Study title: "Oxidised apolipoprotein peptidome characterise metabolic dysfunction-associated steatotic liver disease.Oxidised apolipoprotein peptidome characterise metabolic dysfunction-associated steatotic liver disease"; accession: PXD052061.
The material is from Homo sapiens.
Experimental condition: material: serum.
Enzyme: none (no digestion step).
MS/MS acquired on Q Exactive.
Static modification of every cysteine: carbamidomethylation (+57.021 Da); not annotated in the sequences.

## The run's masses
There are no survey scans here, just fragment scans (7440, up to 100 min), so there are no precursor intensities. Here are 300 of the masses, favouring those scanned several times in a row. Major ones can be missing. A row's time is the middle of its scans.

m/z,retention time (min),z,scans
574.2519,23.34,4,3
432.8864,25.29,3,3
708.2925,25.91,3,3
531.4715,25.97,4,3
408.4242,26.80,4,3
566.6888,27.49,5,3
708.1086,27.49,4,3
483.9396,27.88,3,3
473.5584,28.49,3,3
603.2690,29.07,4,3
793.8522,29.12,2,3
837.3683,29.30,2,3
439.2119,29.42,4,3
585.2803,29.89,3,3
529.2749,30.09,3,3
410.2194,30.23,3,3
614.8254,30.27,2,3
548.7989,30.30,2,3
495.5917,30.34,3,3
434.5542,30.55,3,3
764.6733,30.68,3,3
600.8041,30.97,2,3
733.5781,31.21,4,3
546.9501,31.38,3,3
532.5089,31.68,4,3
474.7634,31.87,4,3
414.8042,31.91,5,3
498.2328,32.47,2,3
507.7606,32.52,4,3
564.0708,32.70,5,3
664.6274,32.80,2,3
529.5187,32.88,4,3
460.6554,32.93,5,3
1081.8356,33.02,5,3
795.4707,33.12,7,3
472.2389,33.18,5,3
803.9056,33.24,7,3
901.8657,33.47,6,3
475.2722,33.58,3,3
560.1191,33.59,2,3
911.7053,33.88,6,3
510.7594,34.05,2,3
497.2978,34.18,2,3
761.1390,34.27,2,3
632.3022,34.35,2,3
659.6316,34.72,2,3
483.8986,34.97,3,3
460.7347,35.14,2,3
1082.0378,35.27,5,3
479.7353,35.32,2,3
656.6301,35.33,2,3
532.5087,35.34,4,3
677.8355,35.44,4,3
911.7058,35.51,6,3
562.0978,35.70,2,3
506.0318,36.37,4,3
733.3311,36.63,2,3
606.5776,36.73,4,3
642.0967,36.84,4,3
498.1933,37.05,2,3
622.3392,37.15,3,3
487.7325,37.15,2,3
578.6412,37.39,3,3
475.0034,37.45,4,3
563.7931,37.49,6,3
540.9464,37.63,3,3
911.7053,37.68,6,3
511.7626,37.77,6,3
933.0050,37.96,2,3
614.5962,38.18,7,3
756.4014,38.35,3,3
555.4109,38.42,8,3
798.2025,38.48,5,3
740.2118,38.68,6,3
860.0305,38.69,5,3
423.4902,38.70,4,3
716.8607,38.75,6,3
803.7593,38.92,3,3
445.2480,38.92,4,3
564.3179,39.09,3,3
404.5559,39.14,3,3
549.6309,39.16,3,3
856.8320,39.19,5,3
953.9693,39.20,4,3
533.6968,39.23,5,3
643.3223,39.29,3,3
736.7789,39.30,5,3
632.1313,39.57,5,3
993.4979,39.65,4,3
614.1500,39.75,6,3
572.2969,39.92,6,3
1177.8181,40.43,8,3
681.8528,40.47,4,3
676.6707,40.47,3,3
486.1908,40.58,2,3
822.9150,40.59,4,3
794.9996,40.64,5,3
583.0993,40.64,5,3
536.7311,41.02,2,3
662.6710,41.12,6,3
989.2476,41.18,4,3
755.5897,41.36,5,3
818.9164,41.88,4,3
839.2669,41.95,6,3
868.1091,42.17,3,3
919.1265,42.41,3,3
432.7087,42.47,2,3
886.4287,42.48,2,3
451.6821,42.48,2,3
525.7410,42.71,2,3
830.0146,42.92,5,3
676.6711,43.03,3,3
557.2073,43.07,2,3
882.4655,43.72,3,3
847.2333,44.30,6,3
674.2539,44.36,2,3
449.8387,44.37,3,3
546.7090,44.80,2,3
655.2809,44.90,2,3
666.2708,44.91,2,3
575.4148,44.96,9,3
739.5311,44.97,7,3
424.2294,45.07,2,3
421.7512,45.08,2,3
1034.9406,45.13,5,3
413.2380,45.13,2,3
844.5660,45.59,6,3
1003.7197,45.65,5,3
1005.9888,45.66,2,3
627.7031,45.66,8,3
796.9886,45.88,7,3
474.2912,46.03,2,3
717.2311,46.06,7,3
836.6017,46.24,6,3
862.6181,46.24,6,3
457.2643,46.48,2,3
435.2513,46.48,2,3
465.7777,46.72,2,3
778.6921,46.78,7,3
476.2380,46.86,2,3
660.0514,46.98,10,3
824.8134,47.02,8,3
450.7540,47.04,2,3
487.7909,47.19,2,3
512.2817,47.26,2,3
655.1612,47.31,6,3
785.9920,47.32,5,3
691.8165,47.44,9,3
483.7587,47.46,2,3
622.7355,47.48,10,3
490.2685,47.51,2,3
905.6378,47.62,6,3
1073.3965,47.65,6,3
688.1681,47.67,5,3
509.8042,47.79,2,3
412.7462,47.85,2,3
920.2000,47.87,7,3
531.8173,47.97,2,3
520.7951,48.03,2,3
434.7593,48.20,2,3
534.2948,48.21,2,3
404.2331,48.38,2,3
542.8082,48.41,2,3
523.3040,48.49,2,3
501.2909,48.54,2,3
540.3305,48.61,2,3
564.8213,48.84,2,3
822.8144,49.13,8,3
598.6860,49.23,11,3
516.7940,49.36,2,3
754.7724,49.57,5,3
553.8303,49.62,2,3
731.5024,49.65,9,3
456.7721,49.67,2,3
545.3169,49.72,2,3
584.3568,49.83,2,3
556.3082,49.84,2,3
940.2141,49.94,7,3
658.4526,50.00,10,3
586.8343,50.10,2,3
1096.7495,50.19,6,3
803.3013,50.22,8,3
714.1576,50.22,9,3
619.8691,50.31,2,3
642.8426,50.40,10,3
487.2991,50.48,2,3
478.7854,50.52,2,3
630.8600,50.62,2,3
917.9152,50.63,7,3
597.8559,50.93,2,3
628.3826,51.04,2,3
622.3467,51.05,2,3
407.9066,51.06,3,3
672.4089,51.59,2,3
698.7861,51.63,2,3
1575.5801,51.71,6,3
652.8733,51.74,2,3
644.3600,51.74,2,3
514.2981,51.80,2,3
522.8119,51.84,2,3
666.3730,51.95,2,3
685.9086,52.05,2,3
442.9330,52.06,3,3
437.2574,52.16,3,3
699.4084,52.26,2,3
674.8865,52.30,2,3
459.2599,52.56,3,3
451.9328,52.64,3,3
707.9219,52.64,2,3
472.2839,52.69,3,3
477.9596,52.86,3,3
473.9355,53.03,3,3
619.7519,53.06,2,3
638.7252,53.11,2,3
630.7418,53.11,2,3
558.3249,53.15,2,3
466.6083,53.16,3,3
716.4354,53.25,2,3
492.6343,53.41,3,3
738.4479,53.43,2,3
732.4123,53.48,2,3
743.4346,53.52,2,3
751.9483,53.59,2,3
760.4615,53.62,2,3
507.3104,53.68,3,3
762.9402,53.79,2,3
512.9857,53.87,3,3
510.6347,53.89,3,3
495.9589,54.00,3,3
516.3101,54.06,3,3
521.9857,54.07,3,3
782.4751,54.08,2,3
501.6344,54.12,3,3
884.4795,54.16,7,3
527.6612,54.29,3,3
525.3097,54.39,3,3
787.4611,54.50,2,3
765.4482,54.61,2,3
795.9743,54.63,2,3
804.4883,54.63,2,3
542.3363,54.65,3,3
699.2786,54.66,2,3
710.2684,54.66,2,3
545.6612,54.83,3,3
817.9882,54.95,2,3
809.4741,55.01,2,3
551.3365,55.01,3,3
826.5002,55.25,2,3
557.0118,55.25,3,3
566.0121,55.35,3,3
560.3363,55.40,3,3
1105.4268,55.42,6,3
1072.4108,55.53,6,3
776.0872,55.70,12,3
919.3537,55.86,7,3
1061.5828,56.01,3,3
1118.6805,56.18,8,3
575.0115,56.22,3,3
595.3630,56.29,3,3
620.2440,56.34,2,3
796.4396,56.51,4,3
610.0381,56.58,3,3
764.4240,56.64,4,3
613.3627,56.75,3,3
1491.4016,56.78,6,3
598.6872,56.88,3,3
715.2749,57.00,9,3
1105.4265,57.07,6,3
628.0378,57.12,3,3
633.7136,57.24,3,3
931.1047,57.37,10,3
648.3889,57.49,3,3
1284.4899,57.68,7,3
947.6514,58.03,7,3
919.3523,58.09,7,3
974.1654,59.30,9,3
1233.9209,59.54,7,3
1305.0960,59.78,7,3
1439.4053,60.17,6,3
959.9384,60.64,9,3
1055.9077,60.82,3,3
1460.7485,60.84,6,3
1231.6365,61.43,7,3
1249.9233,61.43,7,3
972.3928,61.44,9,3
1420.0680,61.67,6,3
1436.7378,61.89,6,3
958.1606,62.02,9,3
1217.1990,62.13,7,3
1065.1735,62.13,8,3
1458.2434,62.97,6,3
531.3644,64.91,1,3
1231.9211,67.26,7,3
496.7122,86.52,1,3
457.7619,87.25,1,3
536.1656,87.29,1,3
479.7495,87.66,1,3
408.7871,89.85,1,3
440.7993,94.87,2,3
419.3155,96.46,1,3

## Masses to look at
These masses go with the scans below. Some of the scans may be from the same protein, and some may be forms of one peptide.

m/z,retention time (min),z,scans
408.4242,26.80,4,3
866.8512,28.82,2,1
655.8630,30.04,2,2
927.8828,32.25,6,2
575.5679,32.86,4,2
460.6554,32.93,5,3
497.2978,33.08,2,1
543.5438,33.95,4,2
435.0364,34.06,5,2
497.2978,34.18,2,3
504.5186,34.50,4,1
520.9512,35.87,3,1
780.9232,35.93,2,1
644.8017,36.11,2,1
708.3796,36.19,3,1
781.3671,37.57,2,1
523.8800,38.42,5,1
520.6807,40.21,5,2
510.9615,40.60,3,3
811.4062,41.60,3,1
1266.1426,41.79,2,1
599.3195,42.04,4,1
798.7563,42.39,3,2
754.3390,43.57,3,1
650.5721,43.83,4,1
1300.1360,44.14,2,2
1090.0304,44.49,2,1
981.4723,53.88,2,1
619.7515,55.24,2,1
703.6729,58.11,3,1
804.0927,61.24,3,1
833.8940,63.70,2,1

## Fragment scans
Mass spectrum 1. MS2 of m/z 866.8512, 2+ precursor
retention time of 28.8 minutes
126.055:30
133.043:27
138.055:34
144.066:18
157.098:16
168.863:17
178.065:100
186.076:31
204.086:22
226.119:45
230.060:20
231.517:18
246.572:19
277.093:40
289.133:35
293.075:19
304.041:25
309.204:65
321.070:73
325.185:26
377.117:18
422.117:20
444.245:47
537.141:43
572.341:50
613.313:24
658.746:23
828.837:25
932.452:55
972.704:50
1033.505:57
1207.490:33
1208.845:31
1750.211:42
Best candidate: CCTDYTAECKPQVT
Match confidence: 99%
Alternatives: none
Protein: Vitronectin (VTN, P04004)
Peak labels:
* 133.043 = a1
* 293.075 = a2
* 321.070 = b2
* 325.185 = int PQV
* 422.117 = b3
* 444.245 = y4
* 537.141 = b4
* 572.341 = y5
* 932.452 = y8
* 1033.505 = y9

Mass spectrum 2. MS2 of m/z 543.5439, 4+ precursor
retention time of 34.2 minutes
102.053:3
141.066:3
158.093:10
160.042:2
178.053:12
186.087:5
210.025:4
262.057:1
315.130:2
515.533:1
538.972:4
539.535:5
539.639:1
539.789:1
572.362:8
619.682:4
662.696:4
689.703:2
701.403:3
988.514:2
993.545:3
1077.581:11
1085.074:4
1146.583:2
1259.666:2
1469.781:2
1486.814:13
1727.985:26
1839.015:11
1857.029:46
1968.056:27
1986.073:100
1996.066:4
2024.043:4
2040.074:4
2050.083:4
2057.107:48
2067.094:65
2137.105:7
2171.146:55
Best candidate: NAEELKARISASAEELRQR
Match confidence: 99%
Alternatives: none
Protein: Apolipoprotein A-IV (APOA4, P06727)
Peak labels:
* 158.093 = a2
* 186.087 = b2
* 315.130 = b3
* 538.972 = y14 3+
* 572.362 = y4
* 619.682 = y16 3+
* 662.696 = y17 3+
* 701.403 = y5
* 988.514 = y8
* 993.545 = y17 2+
* 1146.583 = y10
* 1259.666 = y11
* 1469.781 = y13-NH3
* 1486.814 = y13
* 1727.985 = y15
* 1839.015 = y16-H2O
* 1857.029 = y16
* 1968.056 = y17-H2O
* 1986.073 = y17
* 2040.074 = y18-NH3
* 2057.107 = y18
* 2171.146 = precursor

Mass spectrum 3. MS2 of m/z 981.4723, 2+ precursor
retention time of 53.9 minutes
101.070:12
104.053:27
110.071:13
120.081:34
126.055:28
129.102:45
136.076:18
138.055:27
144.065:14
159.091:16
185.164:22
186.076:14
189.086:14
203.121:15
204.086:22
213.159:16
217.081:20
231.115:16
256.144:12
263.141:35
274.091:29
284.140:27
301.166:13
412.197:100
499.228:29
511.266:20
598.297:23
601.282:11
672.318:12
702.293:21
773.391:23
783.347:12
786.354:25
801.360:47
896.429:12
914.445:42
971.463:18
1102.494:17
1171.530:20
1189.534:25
Best candidate: IVEGSDAEIGMSPWQVML
Match confidence: 99%
Alternatives: none
Protein: Prothrombin (F2, P00734)
Peak labels:
* 101.070 = immonium Q
* 104.053 = immonium M
* 159.091 = immonium W
* 185.164 = a2
* 213.159 = b2
* 263.141 = y2
* 412.197 = int PWQ
* 499.228 = int SPWQ
* 511.266 = int PWQV
* 601.282 = b6
* 672.318 = b7
* 773.391 = y6
* 783.347 = b8-H2O
* 801.360 = b8
* 896.429 = b9-H2O
* 914.445 = b9
* 971.463 = b10
* 1102.494 = b11
* 1171.530 = b12-H2O
* 1189.534 = b12

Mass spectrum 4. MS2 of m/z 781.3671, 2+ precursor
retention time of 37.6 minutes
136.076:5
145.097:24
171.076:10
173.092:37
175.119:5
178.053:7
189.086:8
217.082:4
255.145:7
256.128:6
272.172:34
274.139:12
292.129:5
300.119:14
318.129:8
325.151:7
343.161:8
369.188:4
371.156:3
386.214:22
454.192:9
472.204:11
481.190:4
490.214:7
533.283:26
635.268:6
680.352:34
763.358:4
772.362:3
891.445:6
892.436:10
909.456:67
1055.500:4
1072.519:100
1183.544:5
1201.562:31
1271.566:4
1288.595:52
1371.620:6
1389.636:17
Best candidate: TATSEYQTFFNPR
Match confidence: 99%
Alternatives: none
Protein: Prothrombin (F2, P00734)
Peak labels:
* 136.076 = immonium Y
* 145.097 = a2
* 171.076 = int TS-H2O
* 173.092 = b2
* 175.119 = y1
* 189.086 = int TS
* 217.082 = int SE
* 255.145 = y2-NH3
* 256.128 = b3-H2O
* 272.172 = y2
* 274.139 = b3
* 292.129 = int YQ
* 300.119 = int TSE-H2O
* 318.129 = int TSE
* 343.161 = b4-H2O
* 369.188 = y3-NH3
* 386.214 = y3
* 472.204 = b5-H2O
* 481.190 = int TSEY
* 490.214 = b5
* 533.283 = y4
* 635.268 = b6-H2O
* 680.352 = y5
* 772.362 = precursor-H2O 2+
* 891.445 = y7-H2O
* 892.436 = y7-NH3
* 909.456 = y7
* 1055.500 = y8-NH3
* 1072.519 = y8
* 1183.544 = y9-H2O
* 1201.562 = y9
* 1271.566 = y10-NH3
* 1288.595 = y10
* 1371.620 = y11-H2O
* 1389.636 = y11

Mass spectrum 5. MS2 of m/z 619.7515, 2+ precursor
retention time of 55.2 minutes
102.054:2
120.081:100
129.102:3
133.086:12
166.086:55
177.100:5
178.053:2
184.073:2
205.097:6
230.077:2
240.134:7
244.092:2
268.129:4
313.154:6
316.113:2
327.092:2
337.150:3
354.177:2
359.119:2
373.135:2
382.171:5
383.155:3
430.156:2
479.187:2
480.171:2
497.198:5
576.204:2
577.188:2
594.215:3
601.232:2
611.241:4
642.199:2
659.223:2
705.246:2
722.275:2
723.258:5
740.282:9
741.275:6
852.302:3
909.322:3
Best candidate: [Gln->pyro-Glu]-QGVNDNEEGFF
Match confidence: 99%
Alternatives: none
Protein: Fibrinogen beta chain (FGB, P02675)
Peak labels:
* 102.054 = immonium E
* 120.081 = immonium F
* 166.086 = y1
* 205.097 = int GF
* 230.077 = int ND
* 240.134 = a3
* 244.092 = int NE
* 268.129 = b3
* 313.154 = y2
* 316.113 = int EEG
* 354.177 = a4
* 359.119 = int DNE
* 373.135 = int NEE
* 382.171 = b4
* 430.156 = int NEEG
* 479.187 = b5-H2O
* 480.171 = b5-NH3
* 497.198 = b5
* 594.215 = b6-NH3
* 611.241 = b6
* 722.275 = b7-H2O
* 723.258 = b7-NH3
* 740.282 = b7
* 852.302 = b8-NH3
* 909.322 = b9-NH3

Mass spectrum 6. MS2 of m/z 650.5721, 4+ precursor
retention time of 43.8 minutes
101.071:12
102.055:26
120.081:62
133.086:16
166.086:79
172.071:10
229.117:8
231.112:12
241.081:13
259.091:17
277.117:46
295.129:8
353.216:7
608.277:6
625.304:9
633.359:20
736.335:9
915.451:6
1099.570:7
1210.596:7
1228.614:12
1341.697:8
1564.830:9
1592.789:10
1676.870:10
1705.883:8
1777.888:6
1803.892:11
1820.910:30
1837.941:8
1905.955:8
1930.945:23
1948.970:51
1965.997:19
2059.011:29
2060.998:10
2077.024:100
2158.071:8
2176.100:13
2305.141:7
Best candidate: GNTEGLQKSLAELGGHLDQQVEEF
Match confidence: 99%
Alternatives: none
Protein: Apolipoprotein A-IV (APOA4, P06727)
Peak labels:
* 101.071 = immonium Q
* 102.055 = immonium E
* 120.081 = immonium F
* 166.086 = y1
* 172.071 = b2
* 229.117 = int LD
* 241.081 = int EE-H2O
* 259.091 = int EE
* 277.117 = y2-H2O
* 295.129 = y2
* 915.451 = b9
* 1099.570 = b11
* 1210.596 = b12-H2O
* 1228.614 = b12
* 1341.697 = b13
* 1592.789 = b16
* 1705.883 = b17
* 1803.892 = b18-NH3
* 1820.910 = b18
* 1930.945 = b19-H2O
* 1948.970 = b19
* 2059.011 = b20-H2O
* 2077.024 = b20
* 2158.071 = b21-H2O
* 2176.100 = b21
* 2305.141 = b22

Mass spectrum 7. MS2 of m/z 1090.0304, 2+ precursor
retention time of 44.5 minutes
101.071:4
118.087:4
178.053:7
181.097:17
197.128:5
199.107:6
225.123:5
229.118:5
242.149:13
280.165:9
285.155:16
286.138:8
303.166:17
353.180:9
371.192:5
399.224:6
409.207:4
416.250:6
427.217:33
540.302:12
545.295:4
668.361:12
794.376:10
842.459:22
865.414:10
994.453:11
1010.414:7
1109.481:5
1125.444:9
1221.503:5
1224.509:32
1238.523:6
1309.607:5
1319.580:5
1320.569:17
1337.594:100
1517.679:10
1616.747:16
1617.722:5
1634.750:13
Best candidate: VPPNNSNAAEDDLPTVELQGV
Match confidence: 99%
Alternatives: none
Protein: Coagulation factor XIII A chain (F13A1, P00488)
Peak labels:
* 101.071 = immonium Q
* 118.087 = y1
* 181.097 = int PT-H2O
* 197.128 = b2
* 199.107 = int PT
* 229.118 = int DL
* 242.149 = int LQ
* 285.155 = y3-H2O
* 286.138 = y3-NH3
* 303.166 = y3
* 353.180 = int ELQ-H2O
* 371.192 = int ELQ
* 399.224 = y4-NH3
* 416.250 = y4
* 427.217 = int DLPT
* 540.302 = int PTVEL
* 545.295 = y5
* 668.361 = int PTVELQ
* 794.376 = b8
* 842.459 = y8
* 865.414 = b9
* 994.453 = b10
* 1109.481 = b11
* 1224.509 = b12
* 1319.580 = b13-H2O
* 1320.569 = b13-NH3
* 1337.594 = b13
* 1517.679 = b15-H2O
* 1616.747 = b16-H2O
* 1617.722 = b16-NH3
* 1634.750 = b16

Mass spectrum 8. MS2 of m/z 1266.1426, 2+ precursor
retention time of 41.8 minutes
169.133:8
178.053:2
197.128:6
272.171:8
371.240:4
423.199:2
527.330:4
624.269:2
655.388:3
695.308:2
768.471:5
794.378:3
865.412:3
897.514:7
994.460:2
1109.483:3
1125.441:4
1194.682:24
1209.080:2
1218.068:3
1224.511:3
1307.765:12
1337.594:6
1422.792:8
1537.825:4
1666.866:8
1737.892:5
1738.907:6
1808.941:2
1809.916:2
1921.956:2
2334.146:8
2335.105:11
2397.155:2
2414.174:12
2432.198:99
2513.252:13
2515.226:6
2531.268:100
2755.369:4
Relative to scan 7, the neutral mass is about 352.22 Da heavier. Shared peaks include that scan's b2, b8, b9, b10, b11, b12 and b13. Shifted by that mass: that scan's y3 to 655.388 (y6 here), y4 to 768.471 (y7 here), y5 to 897.514 (y8 here), y8 to 1194.682 (y11 here).
Best candidate: VPPNNSNAAEDDLPTVELQGVVPR
Match confidence: 99%
Alternatives: none
Protein: Coagulation factor XIII A chain (F13A1, P00488)
Peak labels:
* 169.133 = a2
* 197.128 = b2
* 272.171 = y2
* 371.240 = y3
* 423.199 = int PPNN
* 527.330 = y5
* 624.269 = int PPNNSN
* 655.388 = y6
* 768.471 = y7
* 794.378 = b8
* 865.412 = b9
* 897.514 = y8
* 994.460 = b10
* 1109.483 = b11
* 1194.682 = y11
* 1224.511 = b12
* 1307.765 = y12
* 1337.594 = b13
* 1422.792 = y13
* 1537.825 = y14
* 1666.866 = y15
* 1737.892 = y16
* 1738.907 = y16 isotope
* 1808.941 = y17
* 2414.174 = y23-H2O
* 2432.198 = y23
* 2531.268 = precursor

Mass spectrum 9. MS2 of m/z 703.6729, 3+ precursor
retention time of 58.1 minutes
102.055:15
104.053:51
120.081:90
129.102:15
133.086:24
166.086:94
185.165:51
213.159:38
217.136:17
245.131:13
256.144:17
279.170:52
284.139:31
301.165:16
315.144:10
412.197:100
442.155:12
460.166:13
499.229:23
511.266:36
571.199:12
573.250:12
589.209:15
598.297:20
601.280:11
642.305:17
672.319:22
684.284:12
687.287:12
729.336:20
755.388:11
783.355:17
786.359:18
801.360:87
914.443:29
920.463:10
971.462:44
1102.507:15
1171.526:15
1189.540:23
Compared with scan 3, this peptide measures about 147.07 Da heavier. Shared peaks include scan 3's b2, b6, b7, b8, b9, b10, b11 and b12. Shifted by that mass: that scan's y6 to 920.463 (y7 here).
Best candidate: IVEGSDAEIGMSPWQVMLF
Match confidence: 99%
Alternatives: none
Protein: Prothrombin (F2, P00734)
Peak labels:
* 102.055 = immonium E
* 104.053 = immonium M
* 120.081 = immonium F
* 166.086 = y1
* 185.165 = a2
* 213.159 = b2
* 217.136 = int ML-CO
* 245.131 = int ML
* 256.144 = int PW-CO
* 279.170 = y2
* 284.139 = int PW
* 315.144 = int WQ
* 412.197 = int PWQ
* 499.229 = int SPWQ
* 511.266 = int PWQV
* 601.280 = b6
* 642.305 = int PWQVM
* 672.319 = b7
* 755.388 = int PWQVML
* 783.355 = b8-H2O
* 801.360 = b8
* 914.443 = b9
* 920.463 = y7
* 971.462 = b10
* 1102.507 = b11
* 1171.526 = b12-H2O
* 1189.540 = b12

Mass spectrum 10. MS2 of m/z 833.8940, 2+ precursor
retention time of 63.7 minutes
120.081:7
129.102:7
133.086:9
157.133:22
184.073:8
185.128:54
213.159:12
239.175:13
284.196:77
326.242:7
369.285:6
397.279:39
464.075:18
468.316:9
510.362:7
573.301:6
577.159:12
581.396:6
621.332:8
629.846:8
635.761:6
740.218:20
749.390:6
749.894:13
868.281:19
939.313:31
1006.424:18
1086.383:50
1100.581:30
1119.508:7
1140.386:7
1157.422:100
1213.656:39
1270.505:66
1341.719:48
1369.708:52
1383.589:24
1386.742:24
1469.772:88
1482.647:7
Best candidate: ALVLADAGLCCIDEF
Match confidence: 90%
Alternatives: none
Protein: DNA helicase MCM9 (MCM9, Q9NXL9)
Peak labels:
* 120.081 = immonium F
* 157.133 = a2
* 185.128 = b2
* 284.196 = b3
* 326.242 = int LVL
* 369.285 = a4
* 397.279 = b4
* 468.316 = b5
* 1270.505 = y11
* 1383.589 = y12
* 1482.647 = y13

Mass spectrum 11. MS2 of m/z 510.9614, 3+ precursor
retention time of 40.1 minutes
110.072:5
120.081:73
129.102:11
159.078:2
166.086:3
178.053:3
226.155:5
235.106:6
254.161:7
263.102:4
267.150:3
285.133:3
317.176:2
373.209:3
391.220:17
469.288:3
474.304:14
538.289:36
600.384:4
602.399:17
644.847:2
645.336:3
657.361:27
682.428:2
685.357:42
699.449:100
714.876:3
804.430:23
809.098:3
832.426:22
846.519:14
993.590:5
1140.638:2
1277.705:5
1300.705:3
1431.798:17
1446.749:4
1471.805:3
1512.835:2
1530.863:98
Best candidate: RPHFFFPKSRIV
Match confidence: 99%
Alternatives: none
Protein: Clusterin (CLU, P10909)
Peak labels:
* 110.072 = immonium H
* 120.081 = immonium F
* 226.155 = int PK
* 254.161 = b2
* 285.133 = int HF
* 373.209 = b3-H2O
* 391.220 = b3
* 469.288 = int PKSR
* 474.304 = y4
* 538.289 = b4
* 602.399 = y5
* 657.361 = a5
* 682.428 = y6-NH3
* 685.357 = b5
* 699.449 = y6
* 804.430 = a6
* 832.426 = b6
* 846.519 = y7
* 993.590 = y8
* 1277.705 = y10
* 1300.705 = b10
* 1530.863 = precursor

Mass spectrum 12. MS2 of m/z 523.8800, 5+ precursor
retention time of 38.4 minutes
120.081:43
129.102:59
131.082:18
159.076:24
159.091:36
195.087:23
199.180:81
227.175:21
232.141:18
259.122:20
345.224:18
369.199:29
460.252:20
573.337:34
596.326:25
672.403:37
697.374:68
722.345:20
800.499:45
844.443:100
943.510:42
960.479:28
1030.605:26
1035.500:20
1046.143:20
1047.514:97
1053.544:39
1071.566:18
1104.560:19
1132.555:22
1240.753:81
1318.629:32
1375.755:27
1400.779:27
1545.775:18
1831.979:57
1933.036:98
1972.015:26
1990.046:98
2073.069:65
Best candidate: IIGGQKAKM[Oxidation]GNFPWQVFTNIHGR
Match confidence: 90%
Alternatives: none
Protein: Complement C1r subcomponent (C1R, P00736)
Peak labels:
* 120.081 = immonium F
* 159.091 = immonium W
* 199.180 = a2
* 227.175 = b2
* 232.141 = y2
* 369.199 = y3
* 596.326 = y5
* 697.374 = y6
* 844.443 = y7
* 943.510 = y8
* 1071.566 = y9

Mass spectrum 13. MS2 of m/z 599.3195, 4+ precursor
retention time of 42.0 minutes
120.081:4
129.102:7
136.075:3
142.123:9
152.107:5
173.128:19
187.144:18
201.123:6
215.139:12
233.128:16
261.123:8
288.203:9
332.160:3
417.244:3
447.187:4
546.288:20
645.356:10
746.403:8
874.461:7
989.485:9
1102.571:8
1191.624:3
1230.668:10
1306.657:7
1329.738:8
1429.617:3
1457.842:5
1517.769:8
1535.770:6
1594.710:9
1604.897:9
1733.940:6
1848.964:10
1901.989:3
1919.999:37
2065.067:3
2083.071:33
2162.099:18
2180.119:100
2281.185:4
Best candidate: LTPYADEFKVKIDQTVEELR
Match confidence: 99%
Alternatives: none
Protein: Apolipoprotein A-IV (APOA4, P06727)
Peak labels:
* 120.081 = immonium F
* 136.075 = immonium Y
* 173.128 = int TV-CO
* 187.144 = a2
* 201.123 = int TV
* 215.139 = b2
* 233.128 = int PY-CO
* 261.123 = int PY
* 288.203 = y2
* 332.160 = int PYA
* 417.244 = y3
* 447.187 = int PYAD
* 546.288 = b5
* 645.356 = y5
* 746.403 = y6
* 874.461 = y7
* 989.485 = y8
* 1102.571 = y9
* 1230.668 = y10
* 1329.738 = y11
* 1457.842 = y12
* 1604.897 = y13
* 1733.940 = y14
* 1848.964 = b16
* 1901.989 = y16-H2O
* 1919.999 = y16
* 2065.067 = y17-H2O
* 2083.071 = y17
* 2162.099 = y18-H2O
* 2180.119 = y18
* 2281.185 = y19

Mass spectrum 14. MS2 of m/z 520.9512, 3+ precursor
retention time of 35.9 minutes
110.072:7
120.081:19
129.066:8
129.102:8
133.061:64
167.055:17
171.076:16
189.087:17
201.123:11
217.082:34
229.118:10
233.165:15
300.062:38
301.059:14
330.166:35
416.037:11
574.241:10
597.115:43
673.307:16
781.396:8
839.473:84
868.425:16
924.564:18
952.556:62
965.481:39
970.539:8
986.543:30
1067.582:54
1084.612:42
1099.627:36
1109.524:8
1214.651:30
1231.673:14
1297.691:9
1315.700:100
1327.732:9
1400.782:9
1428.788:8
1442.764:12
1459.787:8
Best candidate: TDLFPKTRIQDLN
Match confidence: 99%
Alternatives: none
Protein: Serglycin (SRGN, P10124)
Peak labels:
* 120.081 = immonium F
* 133.061 = y1
* 189.087 = a2
* 217.082 = b2
* 229.118 = y2-NH3
* 330.166 = b3
* 970.539 = y8-NH3
* 1067.582 = y9-NH3
* 1084.612 = y9
* 1214.651 = y10-NH3
* 1231.673 = y10
* 1297.691 = b11-H2O
* 1315.700 = b11
* 1327.732 = y11-NH3
* 1400.782 = a12
* 1428.788 = b12
* 1442.764 = y12-NH3
* 1459.787 = y12

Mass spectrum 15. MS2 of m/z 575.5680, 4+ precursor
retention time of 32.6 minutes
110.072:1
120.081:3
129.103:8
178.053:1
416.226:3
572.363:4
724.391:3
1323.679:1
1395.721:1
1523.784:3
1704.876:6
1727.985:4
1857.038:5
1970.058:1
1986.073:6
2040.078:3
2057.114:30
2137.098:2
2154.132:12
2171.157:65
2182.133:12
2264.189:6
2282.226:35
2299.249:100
Compared with scan 2, this peptide measures about 128.10 Da heavier. Shared peaks include that scan's y4, y15, y16, y17 and y18.
Best candidate: KNAEELKARISASAEELRQR
Match confidence: 90%
Alternatives: none
Protein: Apolipoprotein A-IV (APOA4, P06727)
Peak labels:
* 572.363 = y4
* 724.391 = y19 3+
* 1727.985 = y15
* 1857.038 = y16
* 1986.073 = y17
* 2040.078 = y18-NH3
* 2057.114 = y18
* 2154.132 = y19-NH3
* 2171.157 = y19
* 2299.249 = precursor

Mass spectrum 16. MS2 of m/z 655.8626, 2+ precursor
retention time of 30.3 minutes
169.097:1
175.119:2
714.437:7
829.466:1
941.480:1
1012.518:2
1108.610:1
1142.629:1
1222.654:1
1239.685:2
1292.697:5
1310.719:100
Best candidate: APLAEDVRGNLR
Match confidence: 90%
Alternatives: none
Protein: Apolipoprotein A-IV (APOA4, P06727)
Peak labels:
* 169.097 = b2
* 175.119 = y1
* 714.437 = y6
* 829.466 = y7
* 941.480 = y8-NH3
* 1012.518 = y9-NH3
* 1142.629 = y10
* 1222.654 = y11-NH3
* 1239.685 = y11
* 1310.719 = precursor

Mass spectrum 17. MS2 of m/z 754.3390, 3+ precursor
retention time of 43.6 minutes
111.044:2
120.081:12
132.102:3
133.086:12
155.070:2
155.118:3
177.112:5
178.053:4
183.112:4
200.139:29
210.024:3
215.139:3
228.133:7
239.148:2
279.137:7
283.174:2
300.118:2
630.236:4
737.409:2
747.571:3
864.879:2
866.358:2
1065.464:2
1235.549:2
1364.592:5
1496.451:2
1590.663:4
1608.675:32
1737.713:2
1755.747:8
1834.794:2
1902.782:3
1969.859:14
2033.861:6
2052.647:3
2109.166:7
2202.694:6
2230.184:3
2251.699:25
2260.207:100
Best candidate: NLPSDSQDLGQHGLEEDFM[Oxidation]L
Match confidence: 60%
Alternatives: none
Protein: Serglycin (SRGN, P10124), if the peptide is right
Peak labels:
* 120.081 = immonium F
* 132.102 = y1
* 200.139 = a2
* 215.139 = y2-CH4SO
* 228.133 = b2
* 279.137 = y2
* 1065.464 = b19 2+
* 1969.859 = y18-CH4SO
* 2033.861 = y18

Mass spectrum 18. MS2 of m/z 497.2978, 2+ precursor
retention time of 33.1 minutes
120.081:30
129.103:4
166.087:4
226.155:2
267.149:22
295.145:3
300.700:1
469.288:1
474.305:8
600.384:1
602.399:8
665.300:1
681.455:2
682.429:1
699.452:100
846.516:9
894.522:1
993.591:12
Against scan 11, this peptide measures about 537.28 Da lighter. Recurring here: scan 11's y4, y5, y6 and y7. Shifted by that mass: that scan's b6 to 295.145 (b2 here).
Best candidate: FFPKSRIV
Match confidence: 95%
Alternatives: none
Protein: Clusterin (CLU, P10909)
Peak labels:
* 120.081 = immonium F
* 226.155 = int PK
* 267.149 = a2
* 295.145 = b2
* 469.288 = int PKSR
* 474.305 = y4
* 602.399 = y5
* 682.429 = y6-NH3
* 699.452 = y6
* 846.516 = y7
* 993.591 = precursor

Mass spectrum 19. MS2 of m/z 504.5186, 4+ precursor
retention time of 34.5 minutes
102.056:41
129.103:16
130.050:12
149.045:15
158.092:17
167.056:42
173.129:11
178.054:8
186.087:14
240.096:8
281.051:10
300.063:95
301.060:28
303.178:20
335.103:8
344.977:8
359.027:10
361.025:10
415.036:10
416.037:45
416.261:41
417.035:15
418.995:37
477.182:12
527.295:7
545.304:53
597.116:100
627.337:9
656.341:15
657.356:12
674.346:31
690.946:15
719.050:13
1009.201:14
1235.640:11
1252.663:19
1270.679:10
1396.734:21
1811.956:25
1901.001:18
Against scan 2, the neutral mass is about 156.10 Da lighter. The peaks in common include that scan's b2. Shifted by that mass: scan 2's y4 to 416.261 (y3 here), y5 to 545.304 (y4 here), y18 to 1901.001 (y17 here).
Best candidate: NAEELKARISASAEELRQ
Match confidence: 90%
Alternatives: none
Protein: Apolipoprotein A-IV (APOA4, P06727)
Peak labels:
* 102.056 = immonium E
* 130.050 = y1-NH3
* 158.092 = a2
* 186.087 = b2
* 303.178 = y2
* 416.261 = y3
* 527.295 = y4-H2O
* 545.304 = y4
* 656.341 = y5-H2O
* 674.346 = y5
* 1252.663 = b12-H2O
* 1270.679 = b12
* 1811.956 = y16-H2O
* 1901.001 = y17

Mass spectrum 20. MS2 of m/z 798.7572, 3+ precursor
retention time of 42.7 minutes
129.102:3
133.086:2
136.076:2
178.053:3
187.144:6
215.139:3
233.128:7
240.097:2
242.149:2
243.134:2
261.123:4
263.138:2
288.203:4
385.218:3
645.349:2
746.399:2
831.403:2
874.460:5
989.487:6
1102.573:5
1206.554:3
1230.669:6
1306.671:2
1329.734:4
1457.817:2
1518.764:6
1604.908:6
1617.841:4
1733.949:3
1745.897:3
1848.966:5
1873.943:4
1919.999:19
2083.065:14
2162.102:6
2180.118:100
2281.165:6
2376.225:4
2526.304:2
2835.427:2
The same neutral mass as scan 13, at another charge. Recurring here: scan 13's y11, y12, y13, y14, y16, y17, y18 and y19.
Best candidate: LTPYADEFKVKIDQTVEELR
Match confidence: 99%
Alternatives: none
Protein: Apolipoprotein A-IV (APOA4, P06727)
Peak labels:
* 136.076 = immonium Y
* 187.144 = a2
* 215.139 = b2
* 233.128 = int PY-CO
* 243.134 = int EL
* 261.123 = int PY
* 288.203 = y2
* 645.349 = y5
* 746.399 = y6
* 874.460 = y7
* 989.487 = y8
* 1102.573 = y9
* 1230.669 = y10
* 1329.734 = y11
* 1457.817 = y12
* 1604.908 = y13
* 1733.949 = y14
* 1848.966 = b16
* 1919.999 = y16
* 2083.065 = y17
* 2162.102 = y18-H2O
* 2180.118 = y18
* 2281.165 = y19

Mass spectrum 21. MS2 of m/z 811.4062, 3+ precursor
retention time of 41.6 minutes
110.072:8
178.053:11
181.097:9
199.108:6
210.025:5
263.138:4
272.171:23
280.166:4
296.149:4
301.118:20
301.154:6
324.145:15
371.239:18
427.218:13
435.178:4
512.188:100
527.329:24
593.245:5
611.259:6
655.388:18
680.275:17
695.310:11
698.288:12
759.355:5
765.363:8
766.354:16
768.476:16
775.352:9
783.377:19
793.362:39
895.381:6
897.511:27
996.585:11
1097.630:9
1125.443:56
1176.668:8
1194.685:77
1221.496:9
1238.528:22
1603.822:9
Compared with scan 8, the neutral mass is about 99.07 Da lighter. The peaks in common include scan 8's y2, y3, y5, y6, y7, y8 and y11. Shifted by that mass: that scan's b8 to 695.310 (b7 here), b9 to 766.354 (b8 here), b10 to 895.381 (b9 here), b12 to 1125.443 (b11 here), b13 to 1238.528 (b12 here).
Best candidate: PPNNSNAAEDDLPTVELQGVVPR
Match confidence: 99%
Alternatives: none
Protein: Coagulation factor XIII A chain (F13A1, P00488)
Peak labels:
* 181.097 = int PT-H2O
* 199.108 = int PT
* 272.171 = y2
* 371.239 = y3
* 427.218 = int DLPT
* 527.329 = y5
* 655.388 = y6
* 695.310 = b7
* 766.354 = b8
* 768.476 = y7
* 895.381 = b9
* 897.511 = y8
* 996.585 = y9
* 1097.630 = y10
* 1125.443 = b11
* 1176.668 = y11-H2O
* 1194.685 = y11
* 1221.496 = b12-NH3
* 1238.528 = b12

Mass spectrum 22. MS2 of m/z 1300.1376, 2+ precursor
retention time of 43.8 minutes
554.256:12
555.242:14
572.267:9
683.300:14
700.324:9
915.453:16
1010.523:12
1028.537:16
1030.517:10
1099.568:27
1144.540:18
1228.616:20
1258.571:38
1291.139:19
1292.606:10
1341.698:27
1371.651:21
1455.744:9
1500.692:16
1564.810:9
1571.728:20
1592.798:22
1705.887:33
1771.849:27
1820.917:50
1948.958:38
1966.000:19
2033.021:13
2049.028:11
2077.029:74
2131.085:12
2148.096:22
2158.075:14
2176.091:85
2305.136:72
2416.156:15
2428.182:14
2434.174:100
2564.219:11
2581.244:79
Same neutral mass as scan 6, at another charge and at about the same time. Shared peaks include scan 6's b13, b16, b17, b18, b19, b20, b21 and b22.
Best candidate: GNTEGLQKSLAELGGHLDQQVEEF
Match confidence: 99%
Alternatives: none
Protein: Apolipoprotein A-IV (APOA4, P06727)
Peak labels:
* 554.256 = b6-H2O
* 555.242 = b6-NH3
* 572.267 = b6
* 683.300 = b7-NH3
* 700.324 = b7
* 915.453 = b9
* 1010.523 = b10-H2O
* 1028.537 = b10
* 1099.568 = b11
* 1228.616 = b12
* 1258.571 = y11
* 1291.139 = precursor-H2O 2+
* 1341.698 = b13
* 1371.651 = y12
* 1455.744 = b15
* 1500.692 = y13
* 1564.810 = a16
* 1571.728 = y14
* 1592.798 = b16
* 1705.887 = b17
* 1771.849 = y16
* 1820.917 = b18
* 1948.958 = b19
* 2049.028 = a20
* 2077.029 = b20
* 2148.096 = a21
* 2158.075 = b21-H2O
* 2176.091 = b21
* 2305.136 = b22
* 2416.156 = b23-H2O
* 2428.182 = y22
* 2434.174 = b23

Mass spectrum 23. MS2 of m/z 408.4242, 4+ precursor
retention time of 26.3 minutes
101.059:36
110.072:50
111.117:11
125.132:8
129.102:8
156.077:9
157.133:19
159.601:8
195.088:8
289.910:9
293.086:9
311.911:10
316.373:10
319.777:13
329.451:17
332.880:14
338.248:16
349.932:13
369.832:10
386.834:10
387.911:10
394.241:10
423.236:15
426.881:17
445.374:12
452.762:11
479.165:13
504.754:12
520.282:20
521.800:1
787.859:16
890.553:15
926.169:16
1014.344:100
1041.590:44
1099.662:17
Best candidate: [Gln->pyro-Glu]-QGHCCHGHGPPPGHL
Match confidence: 90%
Alternatives: none
Protein: Histidine-rich glycoprotein (HRG, P04196)
Peak labels:
* 110.072 = immonium H
* 319.777 = b8 3+
* 423.236 = y4
* 479.165 = b8 2+
* 1014.344 = b9

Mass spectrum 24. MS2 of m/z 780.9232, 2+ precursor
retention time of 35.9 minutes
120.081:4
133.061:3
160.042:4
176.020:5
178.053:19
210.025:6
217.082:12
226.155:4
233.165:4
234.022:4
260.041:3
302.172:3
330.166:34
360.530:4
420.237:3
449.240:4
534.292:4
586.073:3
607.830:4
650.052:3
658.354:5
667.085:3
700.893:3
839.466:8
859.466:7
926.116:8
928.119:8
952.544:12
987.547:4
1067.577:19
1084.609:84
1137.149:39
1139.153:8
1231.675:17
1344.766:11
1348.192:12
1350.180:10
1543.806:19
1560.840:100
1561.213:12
Same neutral mass as scan 14, in a different charge state and at about the same time. The peaks in common include that scan's b2, b3, y1, y9 and y10.
Best candidate: TDLFPKTRIQDLN
Match confidence: 99%
Alternatives: none
Protein: Serglycin (SRGN, P10124)
Peak labels:
* 120.081 = immonium F
* 133.061 = y1
* 217.082 = b2
* 226.155 = int PK
* 302.172 = a3
* 330.166 = b3
* 534.292 = y9-NH3 2+
* 607.830 = y10-NH3 2+
* 658.354 = b11 2+
* 859.466 = y7
* 1067.577 = y9-NH3
* 1084.609 = y9
* 1231.675 = y10
* 1344.766 = y11
* 1560.840 = precursor

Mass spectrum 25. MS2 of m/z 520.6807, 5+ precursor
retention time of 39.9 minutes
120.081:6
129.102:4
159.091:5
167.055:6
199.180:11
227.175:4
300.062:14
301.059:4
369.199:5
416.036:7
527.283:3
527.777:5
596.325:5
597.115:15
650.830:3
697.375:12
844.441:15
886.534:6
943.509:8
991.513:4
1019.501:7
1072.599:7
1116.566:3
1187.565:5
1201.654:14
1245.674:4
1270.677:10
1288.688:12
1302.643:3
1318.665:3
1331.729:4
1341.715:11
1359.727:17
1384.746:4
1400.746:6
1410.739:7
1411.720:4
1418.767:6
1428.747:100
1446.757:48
Relative to scan 12, this peptide measures about 16.00 Da lighter. The peaks in common include that scan's b2, y3, y5, y6, y7 and y8.
Best candidate: IIGGQKAKMGNFPWQVFTNIHGR
Match confidence: 90%
Alternatives: none
Protein: Complement C1r subcomponent (C1R, P00736)
Peak labels:
* 120.081 = immonium F
* 159.091 = immonium W
* 199.180 = a2
* 227.175 = b2
* 369.199 = y3
* 527.283 = y9-H2O 2+
* 527.777 = y9-NH3 2+
* 596.325 = y5
* 697.375 = y6
* 844.441 = y7
* 943.509 = y8
* 1245.674 = b12

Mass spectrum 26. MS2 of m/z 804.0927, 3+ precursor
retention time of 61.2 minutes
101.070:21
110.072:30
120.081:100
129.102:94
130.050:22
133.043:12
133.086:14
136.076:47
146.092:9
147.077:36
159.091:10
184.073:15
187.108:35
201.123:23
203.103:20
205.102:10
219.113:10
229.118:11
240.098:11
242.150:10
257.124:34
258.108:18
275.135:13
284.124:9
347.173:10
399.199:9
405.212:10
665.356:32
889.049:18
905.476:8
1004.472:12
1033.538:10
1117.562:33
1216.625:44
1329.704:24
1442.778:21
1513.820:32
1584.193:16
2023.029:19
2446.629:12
Best candidate: DLGEENFKALVLIAFAQYLQQ
Match confidence: 99%
Alternatives: none
Protein: Albumin (ALB, P02768)
Peak labels:
* 101.070 = immonium Q
* 120.081 = immonium F
* 130.050 = y1-NH3
* 136.076 = immonium Y
* 147.077 = y1
* 201.123 = a2
* 219.113 = int AF
* 229.118 = b2
* 242.150 = int LQ
* 257.124 = y2-H2O
* 258.108 = y2-NH3
* 275.135 = y2
* 347.173 = int FAQ
* 405.212 = int QYL
* 665.356 = b12 2+
* 1004.472 = b9
* 1117.562 = b10
* 1216.625 = b11
* 1329.704 = b12
* 1442.778 = b13
* 1513.820 = b14
* 2023.029 = b18

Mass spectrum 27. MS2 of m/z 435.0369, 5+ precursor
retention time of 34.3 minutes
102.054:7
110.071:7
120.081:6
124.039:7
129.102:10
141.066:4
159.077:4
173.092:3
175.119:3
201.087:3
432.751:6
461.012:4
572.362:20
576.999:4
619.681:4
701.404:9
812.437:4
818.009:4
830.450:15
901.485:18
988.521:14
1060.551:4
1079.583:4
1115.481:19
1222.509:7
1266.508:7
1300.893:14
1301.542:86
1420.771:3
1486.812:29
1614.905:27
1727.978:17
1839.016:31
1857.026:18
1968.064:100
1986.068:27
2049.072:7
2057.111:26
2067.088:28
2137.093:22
Same neutral mass as scan 2, at another charge and at about the same time. Recurring here: scan 2's y5, y8, y13, y15, y16, y16 3+, y17 and y18.
Best candidate: NAEELKARISASAEELRQR
Match confidence: 99%
Alternatives: none
Protein: Apolipoprotein A-IV (APOA4, P06727)
Peak labels:
* 102.054 = immonium E
* 141.066 = int SA-H2O
* 159.077 = int SA
* 173.092 = int AE-CO
* 175.119 = y1
* 201.087 = int AE
* 572.362 = y4
* 619.681 = y16 3+
* 701.404 = y5
* 812.437 = y6-H2O
* 830.450 = y6
* 901.485 = y7
* 988.521 = y8
* 1486.812 = y13
* 1614.905 = y14
* 1727.978 = y15
* 1839.016 = y16-H2O
* 1857.026 = y16
* 1968.064 = y17-H2O
* 1986.068 = y17
* 2057.111 = y18

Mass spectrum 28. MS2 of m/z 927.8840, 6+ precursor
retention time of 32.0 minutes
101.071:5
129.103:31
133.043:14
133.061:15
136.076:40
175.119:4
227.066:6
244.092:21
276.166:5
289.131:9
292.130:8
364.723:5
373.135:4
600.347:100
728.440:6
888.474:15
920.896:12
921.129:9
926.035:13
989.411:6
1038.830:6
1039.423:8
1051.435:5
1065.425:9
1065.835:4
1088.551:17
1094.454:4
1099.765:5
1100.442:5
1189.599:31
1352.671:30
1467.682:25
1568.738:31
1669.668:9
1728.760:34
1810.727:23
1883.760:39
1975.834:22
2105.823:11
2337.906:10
Best candidate: unidentified

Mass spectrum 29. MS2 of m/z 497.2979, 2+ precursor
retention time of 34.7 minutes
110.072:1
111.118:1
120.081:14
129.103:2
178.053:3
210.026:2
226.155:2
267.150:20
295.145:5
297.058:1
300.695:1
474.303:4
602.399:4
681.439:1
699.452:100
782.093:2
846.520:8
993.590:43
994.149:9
The same precursor as scan 18, but 2 min later. Shared peaks include that scan's b2, y4, y5, y6 and y7.
Best candidate: FFPKSRIV
Match confidence: 95%
Alternatives: none
Protein: Clusterin (CLU, P10909)
Peak labels:
* 120.081 = immonium F
* 226.155 = int PK
* 267.150 = a2
* 295.145 = b2
* 474.303 = y4
* 602.399 = y5
* 681.439 = y6-H2O
* 699.452 = y6
* 846.520 = y7
* 993.590 = precursor

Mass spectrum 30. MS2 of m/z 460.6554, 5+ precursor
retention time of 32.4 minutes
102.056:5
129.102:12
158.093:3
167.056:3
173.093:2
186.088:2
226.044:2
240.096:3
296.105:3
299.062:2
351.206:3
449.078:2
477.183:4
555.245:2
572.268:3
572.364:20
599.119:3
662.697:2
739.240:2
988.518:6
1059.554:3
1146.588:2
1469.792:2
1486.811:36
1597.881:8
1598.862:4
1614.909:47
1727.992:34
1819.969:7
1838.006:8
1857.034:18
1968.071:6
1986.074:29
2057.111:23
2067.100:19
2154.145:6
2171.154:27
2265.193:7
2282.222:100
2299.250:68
Same neutral mass as scan 15, at another charge and at about the same time. Shared peaks include that scan's y4, y15, y16, y17, y18 and y19.
Best candidate: KNAEELKARISASAEELRQR
Match confidence: 99%
Alternatives: none
Protein: Apolipoprotein A-IV (APOA4, P06727)
Peak labels:
* 102.056 = immonium E
* 158.093 = y1-NH3
* 186.088 = int NA
* 351.206 = y5 2+
* 555.245 = b5-NH3
* 572.268 = b5
* 572.364 = y4
* 662.697 = y17 3+
* 988.518 = y8
* 1059.554 = y9
* 1146.588 = y10
* 1486.811 = y13
* 1597.881 = y14-NH3
* 1598.862 = b15
* 1614.909 = y14
* 1727.992 = y15
* 1857.034 = y16
* 1968.071 = y17-H2O
* 1986.074 = y17
* 2057.111 = y18
* 2154.145 = y19-NH3
* 2171.154 = y19
* 2299.250 = precursor

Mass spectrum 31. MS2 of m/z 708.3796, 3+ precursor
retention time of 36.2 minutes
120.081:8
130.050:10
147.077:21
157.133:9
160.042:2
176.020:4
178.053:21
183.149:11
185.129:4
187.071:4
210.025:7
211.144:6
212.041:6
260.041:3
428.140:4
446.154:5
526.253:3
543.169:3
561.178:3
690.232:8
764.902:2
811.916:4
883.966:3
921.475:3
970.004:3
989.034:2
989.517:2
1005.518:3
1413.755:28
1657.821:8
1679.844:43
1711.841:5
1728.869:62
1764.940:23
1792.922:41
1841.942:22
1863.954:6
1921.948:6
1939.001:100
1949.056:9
Best candidate: LAPLAEDVRGNLRGNTEGLQ
Match confidence: 90%
Alternatives: none
Protein: Apolipoprotein A-IV (APOA4, P06727)
Peak labels:
* 130.050 = y1-NH3
* 147.077 = y1
* 157.133 = a2
* 183.149 = int PL-CO
* 185.129 = b2
* 187.071 = int EG
* 211.144 = int PL
* 526.253 = int PLAED
* 764.902 = y14 2+
* 921.475 = y17 2+
* 970.004 = y18 2+
* 989.034 = b19 2+
* 1005.518 = y19 2+
* 1413.755 = y13
* 1657.821 = y15
* 1711.841 = y16-NH3
* 1728.869 = y16
* 1841.942 = y17
* 1863.954 = b18
* 1921.948 = y18-NH3
* 1939.001 = y18

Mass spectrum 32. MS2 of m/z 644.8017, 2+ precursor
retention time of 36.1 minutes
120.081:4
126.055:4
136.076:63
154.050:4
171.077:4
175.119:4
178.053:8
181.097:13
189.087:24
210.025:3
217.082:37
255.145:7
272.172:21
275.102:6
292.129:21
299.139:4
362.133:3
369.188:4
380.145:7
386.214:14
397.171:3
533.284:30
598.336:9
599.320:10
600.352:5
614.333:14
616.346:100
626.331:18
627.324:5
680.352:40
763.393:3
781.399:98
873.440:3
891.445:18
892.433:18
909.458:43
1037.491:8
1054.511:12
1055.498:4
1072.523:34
Compared with scan 4, this peptide measures about 273.13 Da lighter. Shared peaks include scan 4's y1, y2, y3, y4, y5, y7 and y8. Shifted by that mass: that scan's b5 to 217.082 (b2 here).
Best candidate: SEYQTFFNPR
Match confidence: 99%
Alternatives: none
Protein: Prothrombin (F2, P00734)
Peak labels:
* 120.081 = immonium F
* 136.076 = immonium Y
* 175.119 = y1
* 189.087 = a2
* 217.082 = b2
* 255.145 = y2-NH3
* 272.172 = y2
* 292.129 = int YQ
* 362.133 = b3-H2O
* 369.188 = y3-NH3
* 380.145 = b3
* 386.214 = y3
* 533.284 = y4
* 680.352 = y5
* 763.393 = y6-H2O
* 781.399 = y6
* 891.445 = y7-H2O
* 892.433 = y7-NH3
* 909.458 = y7
* 1054.511 = y8-H2O
* 1055.498 = y8-NH3
* 1072.523 = y8

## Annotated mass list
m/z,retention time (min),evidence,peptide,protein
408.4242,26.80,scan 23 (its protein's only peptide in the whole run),[Gln->pyro-Glu]-QGHCCHGHGPPPGHL,HRG (rests on one peptide)
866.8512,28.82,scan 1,CCTDYTAECKPQVT,VTN
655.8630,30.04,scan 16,APLAEDVRGNLR,APOA4
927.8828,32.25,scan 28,unassigned,-
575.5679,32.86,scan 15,KNAEELKARISASAEELRQR,APOA4
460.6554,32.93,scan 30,KNAEELKARISASAEELRQR,APOA4
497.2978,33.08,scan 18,FFPKSRIV,CLU
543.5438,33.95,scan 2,NAEELKARISASAEELRQR,APOA4
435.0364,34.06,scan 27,NAEELKARISASAEELRQR,APOA4
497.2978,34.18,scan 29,FFPKSRIV,CLU
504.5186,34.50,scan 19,NAEELKARISASAEELRQ,APOA4
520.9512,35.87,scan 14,TDLFPKTRIQDLN,SRGN
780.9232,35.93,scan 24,TDLFPKTRIQDLN,SRGN
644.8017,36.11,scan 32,SEYQTFFNPR,F2
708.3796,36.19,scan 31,LAPLAEDVRGNLRGNTEGLQ,APOA4
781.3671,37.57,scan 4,TATSEYQTFFNPR,F2
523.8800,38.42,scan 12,IIGGQKAKM[Oxidation]GNFPWQVFTNIHGR,C1R
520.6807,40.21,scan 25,IIGGQKAKMGNFPWQVFTNIHGR,C1R
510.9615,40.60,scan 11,RPHFFFPKSRIV,CLU
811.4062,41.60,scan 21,PPNNSNAAEDDLPTVELQGVVPR,F13A1
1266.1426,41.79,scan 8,VPPNNSNAAEDDLPTVELQGVVPR,F13A1
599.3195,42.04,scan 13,LTPYADEFKVKIDQTVEELR,APOA4
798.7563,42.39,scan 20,LTPYADEFKVKIDQTVEELR,APOA4
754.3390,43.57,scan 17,NLPSDSQDLGQHGLEEDFM[Oxidation]L (uncertain),"SRGN, if the peptide is right"
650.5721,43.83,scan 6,GNTEGLQKSLAELGGHLDQQVEEF,APOA4
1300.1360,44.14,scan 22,GNTEGLQKSLAELGGHLDQQVEEF,APOA4
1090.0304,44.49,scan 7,VPPNNSNAAEDDLPTVELQGV,F13A1
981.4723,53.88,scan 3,IVEGSDAEIGMSPWQVML,F2
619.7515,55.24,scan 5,[Gln->pyro-Glu]-QGVNDNEEGFF,FGB
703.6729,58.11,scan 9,IVEGSDAEIGMSPWQVMLF,F2
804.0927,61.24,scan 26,DLGEENFKALVLIAFAQYLQQ,ALB
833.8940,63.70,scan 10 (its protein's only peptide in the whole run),ALVLADAGLCCIDEF,MCM9 (rests on one peptide)

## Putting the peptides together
- Scans 2, 6, 13, 15, 16, 19, 20, 22, 27, 30 and 31: 7 peptides of Apolipoprotein A-IV (APOA4, P06727). These scans cover residues 201-220 and 247-303 of its 396 residues.
- Scans 3, 4, 9 and 32: 4 peptides of Prothrombin (F2, P00734). These scans cover residues 315-327 and 364-382 of its 622 residues.
- Scans 7, 8 and 21: 3 peptides of Coagulation factor XIII A chain (F13A1, P00488). These scans cover residues 15-38 of its 732 residues.
- Scans 11, 18 and 29: 2 peptides of Clusterin (CLU, P10909). These scans cover residues 215-226 of its 449 residues.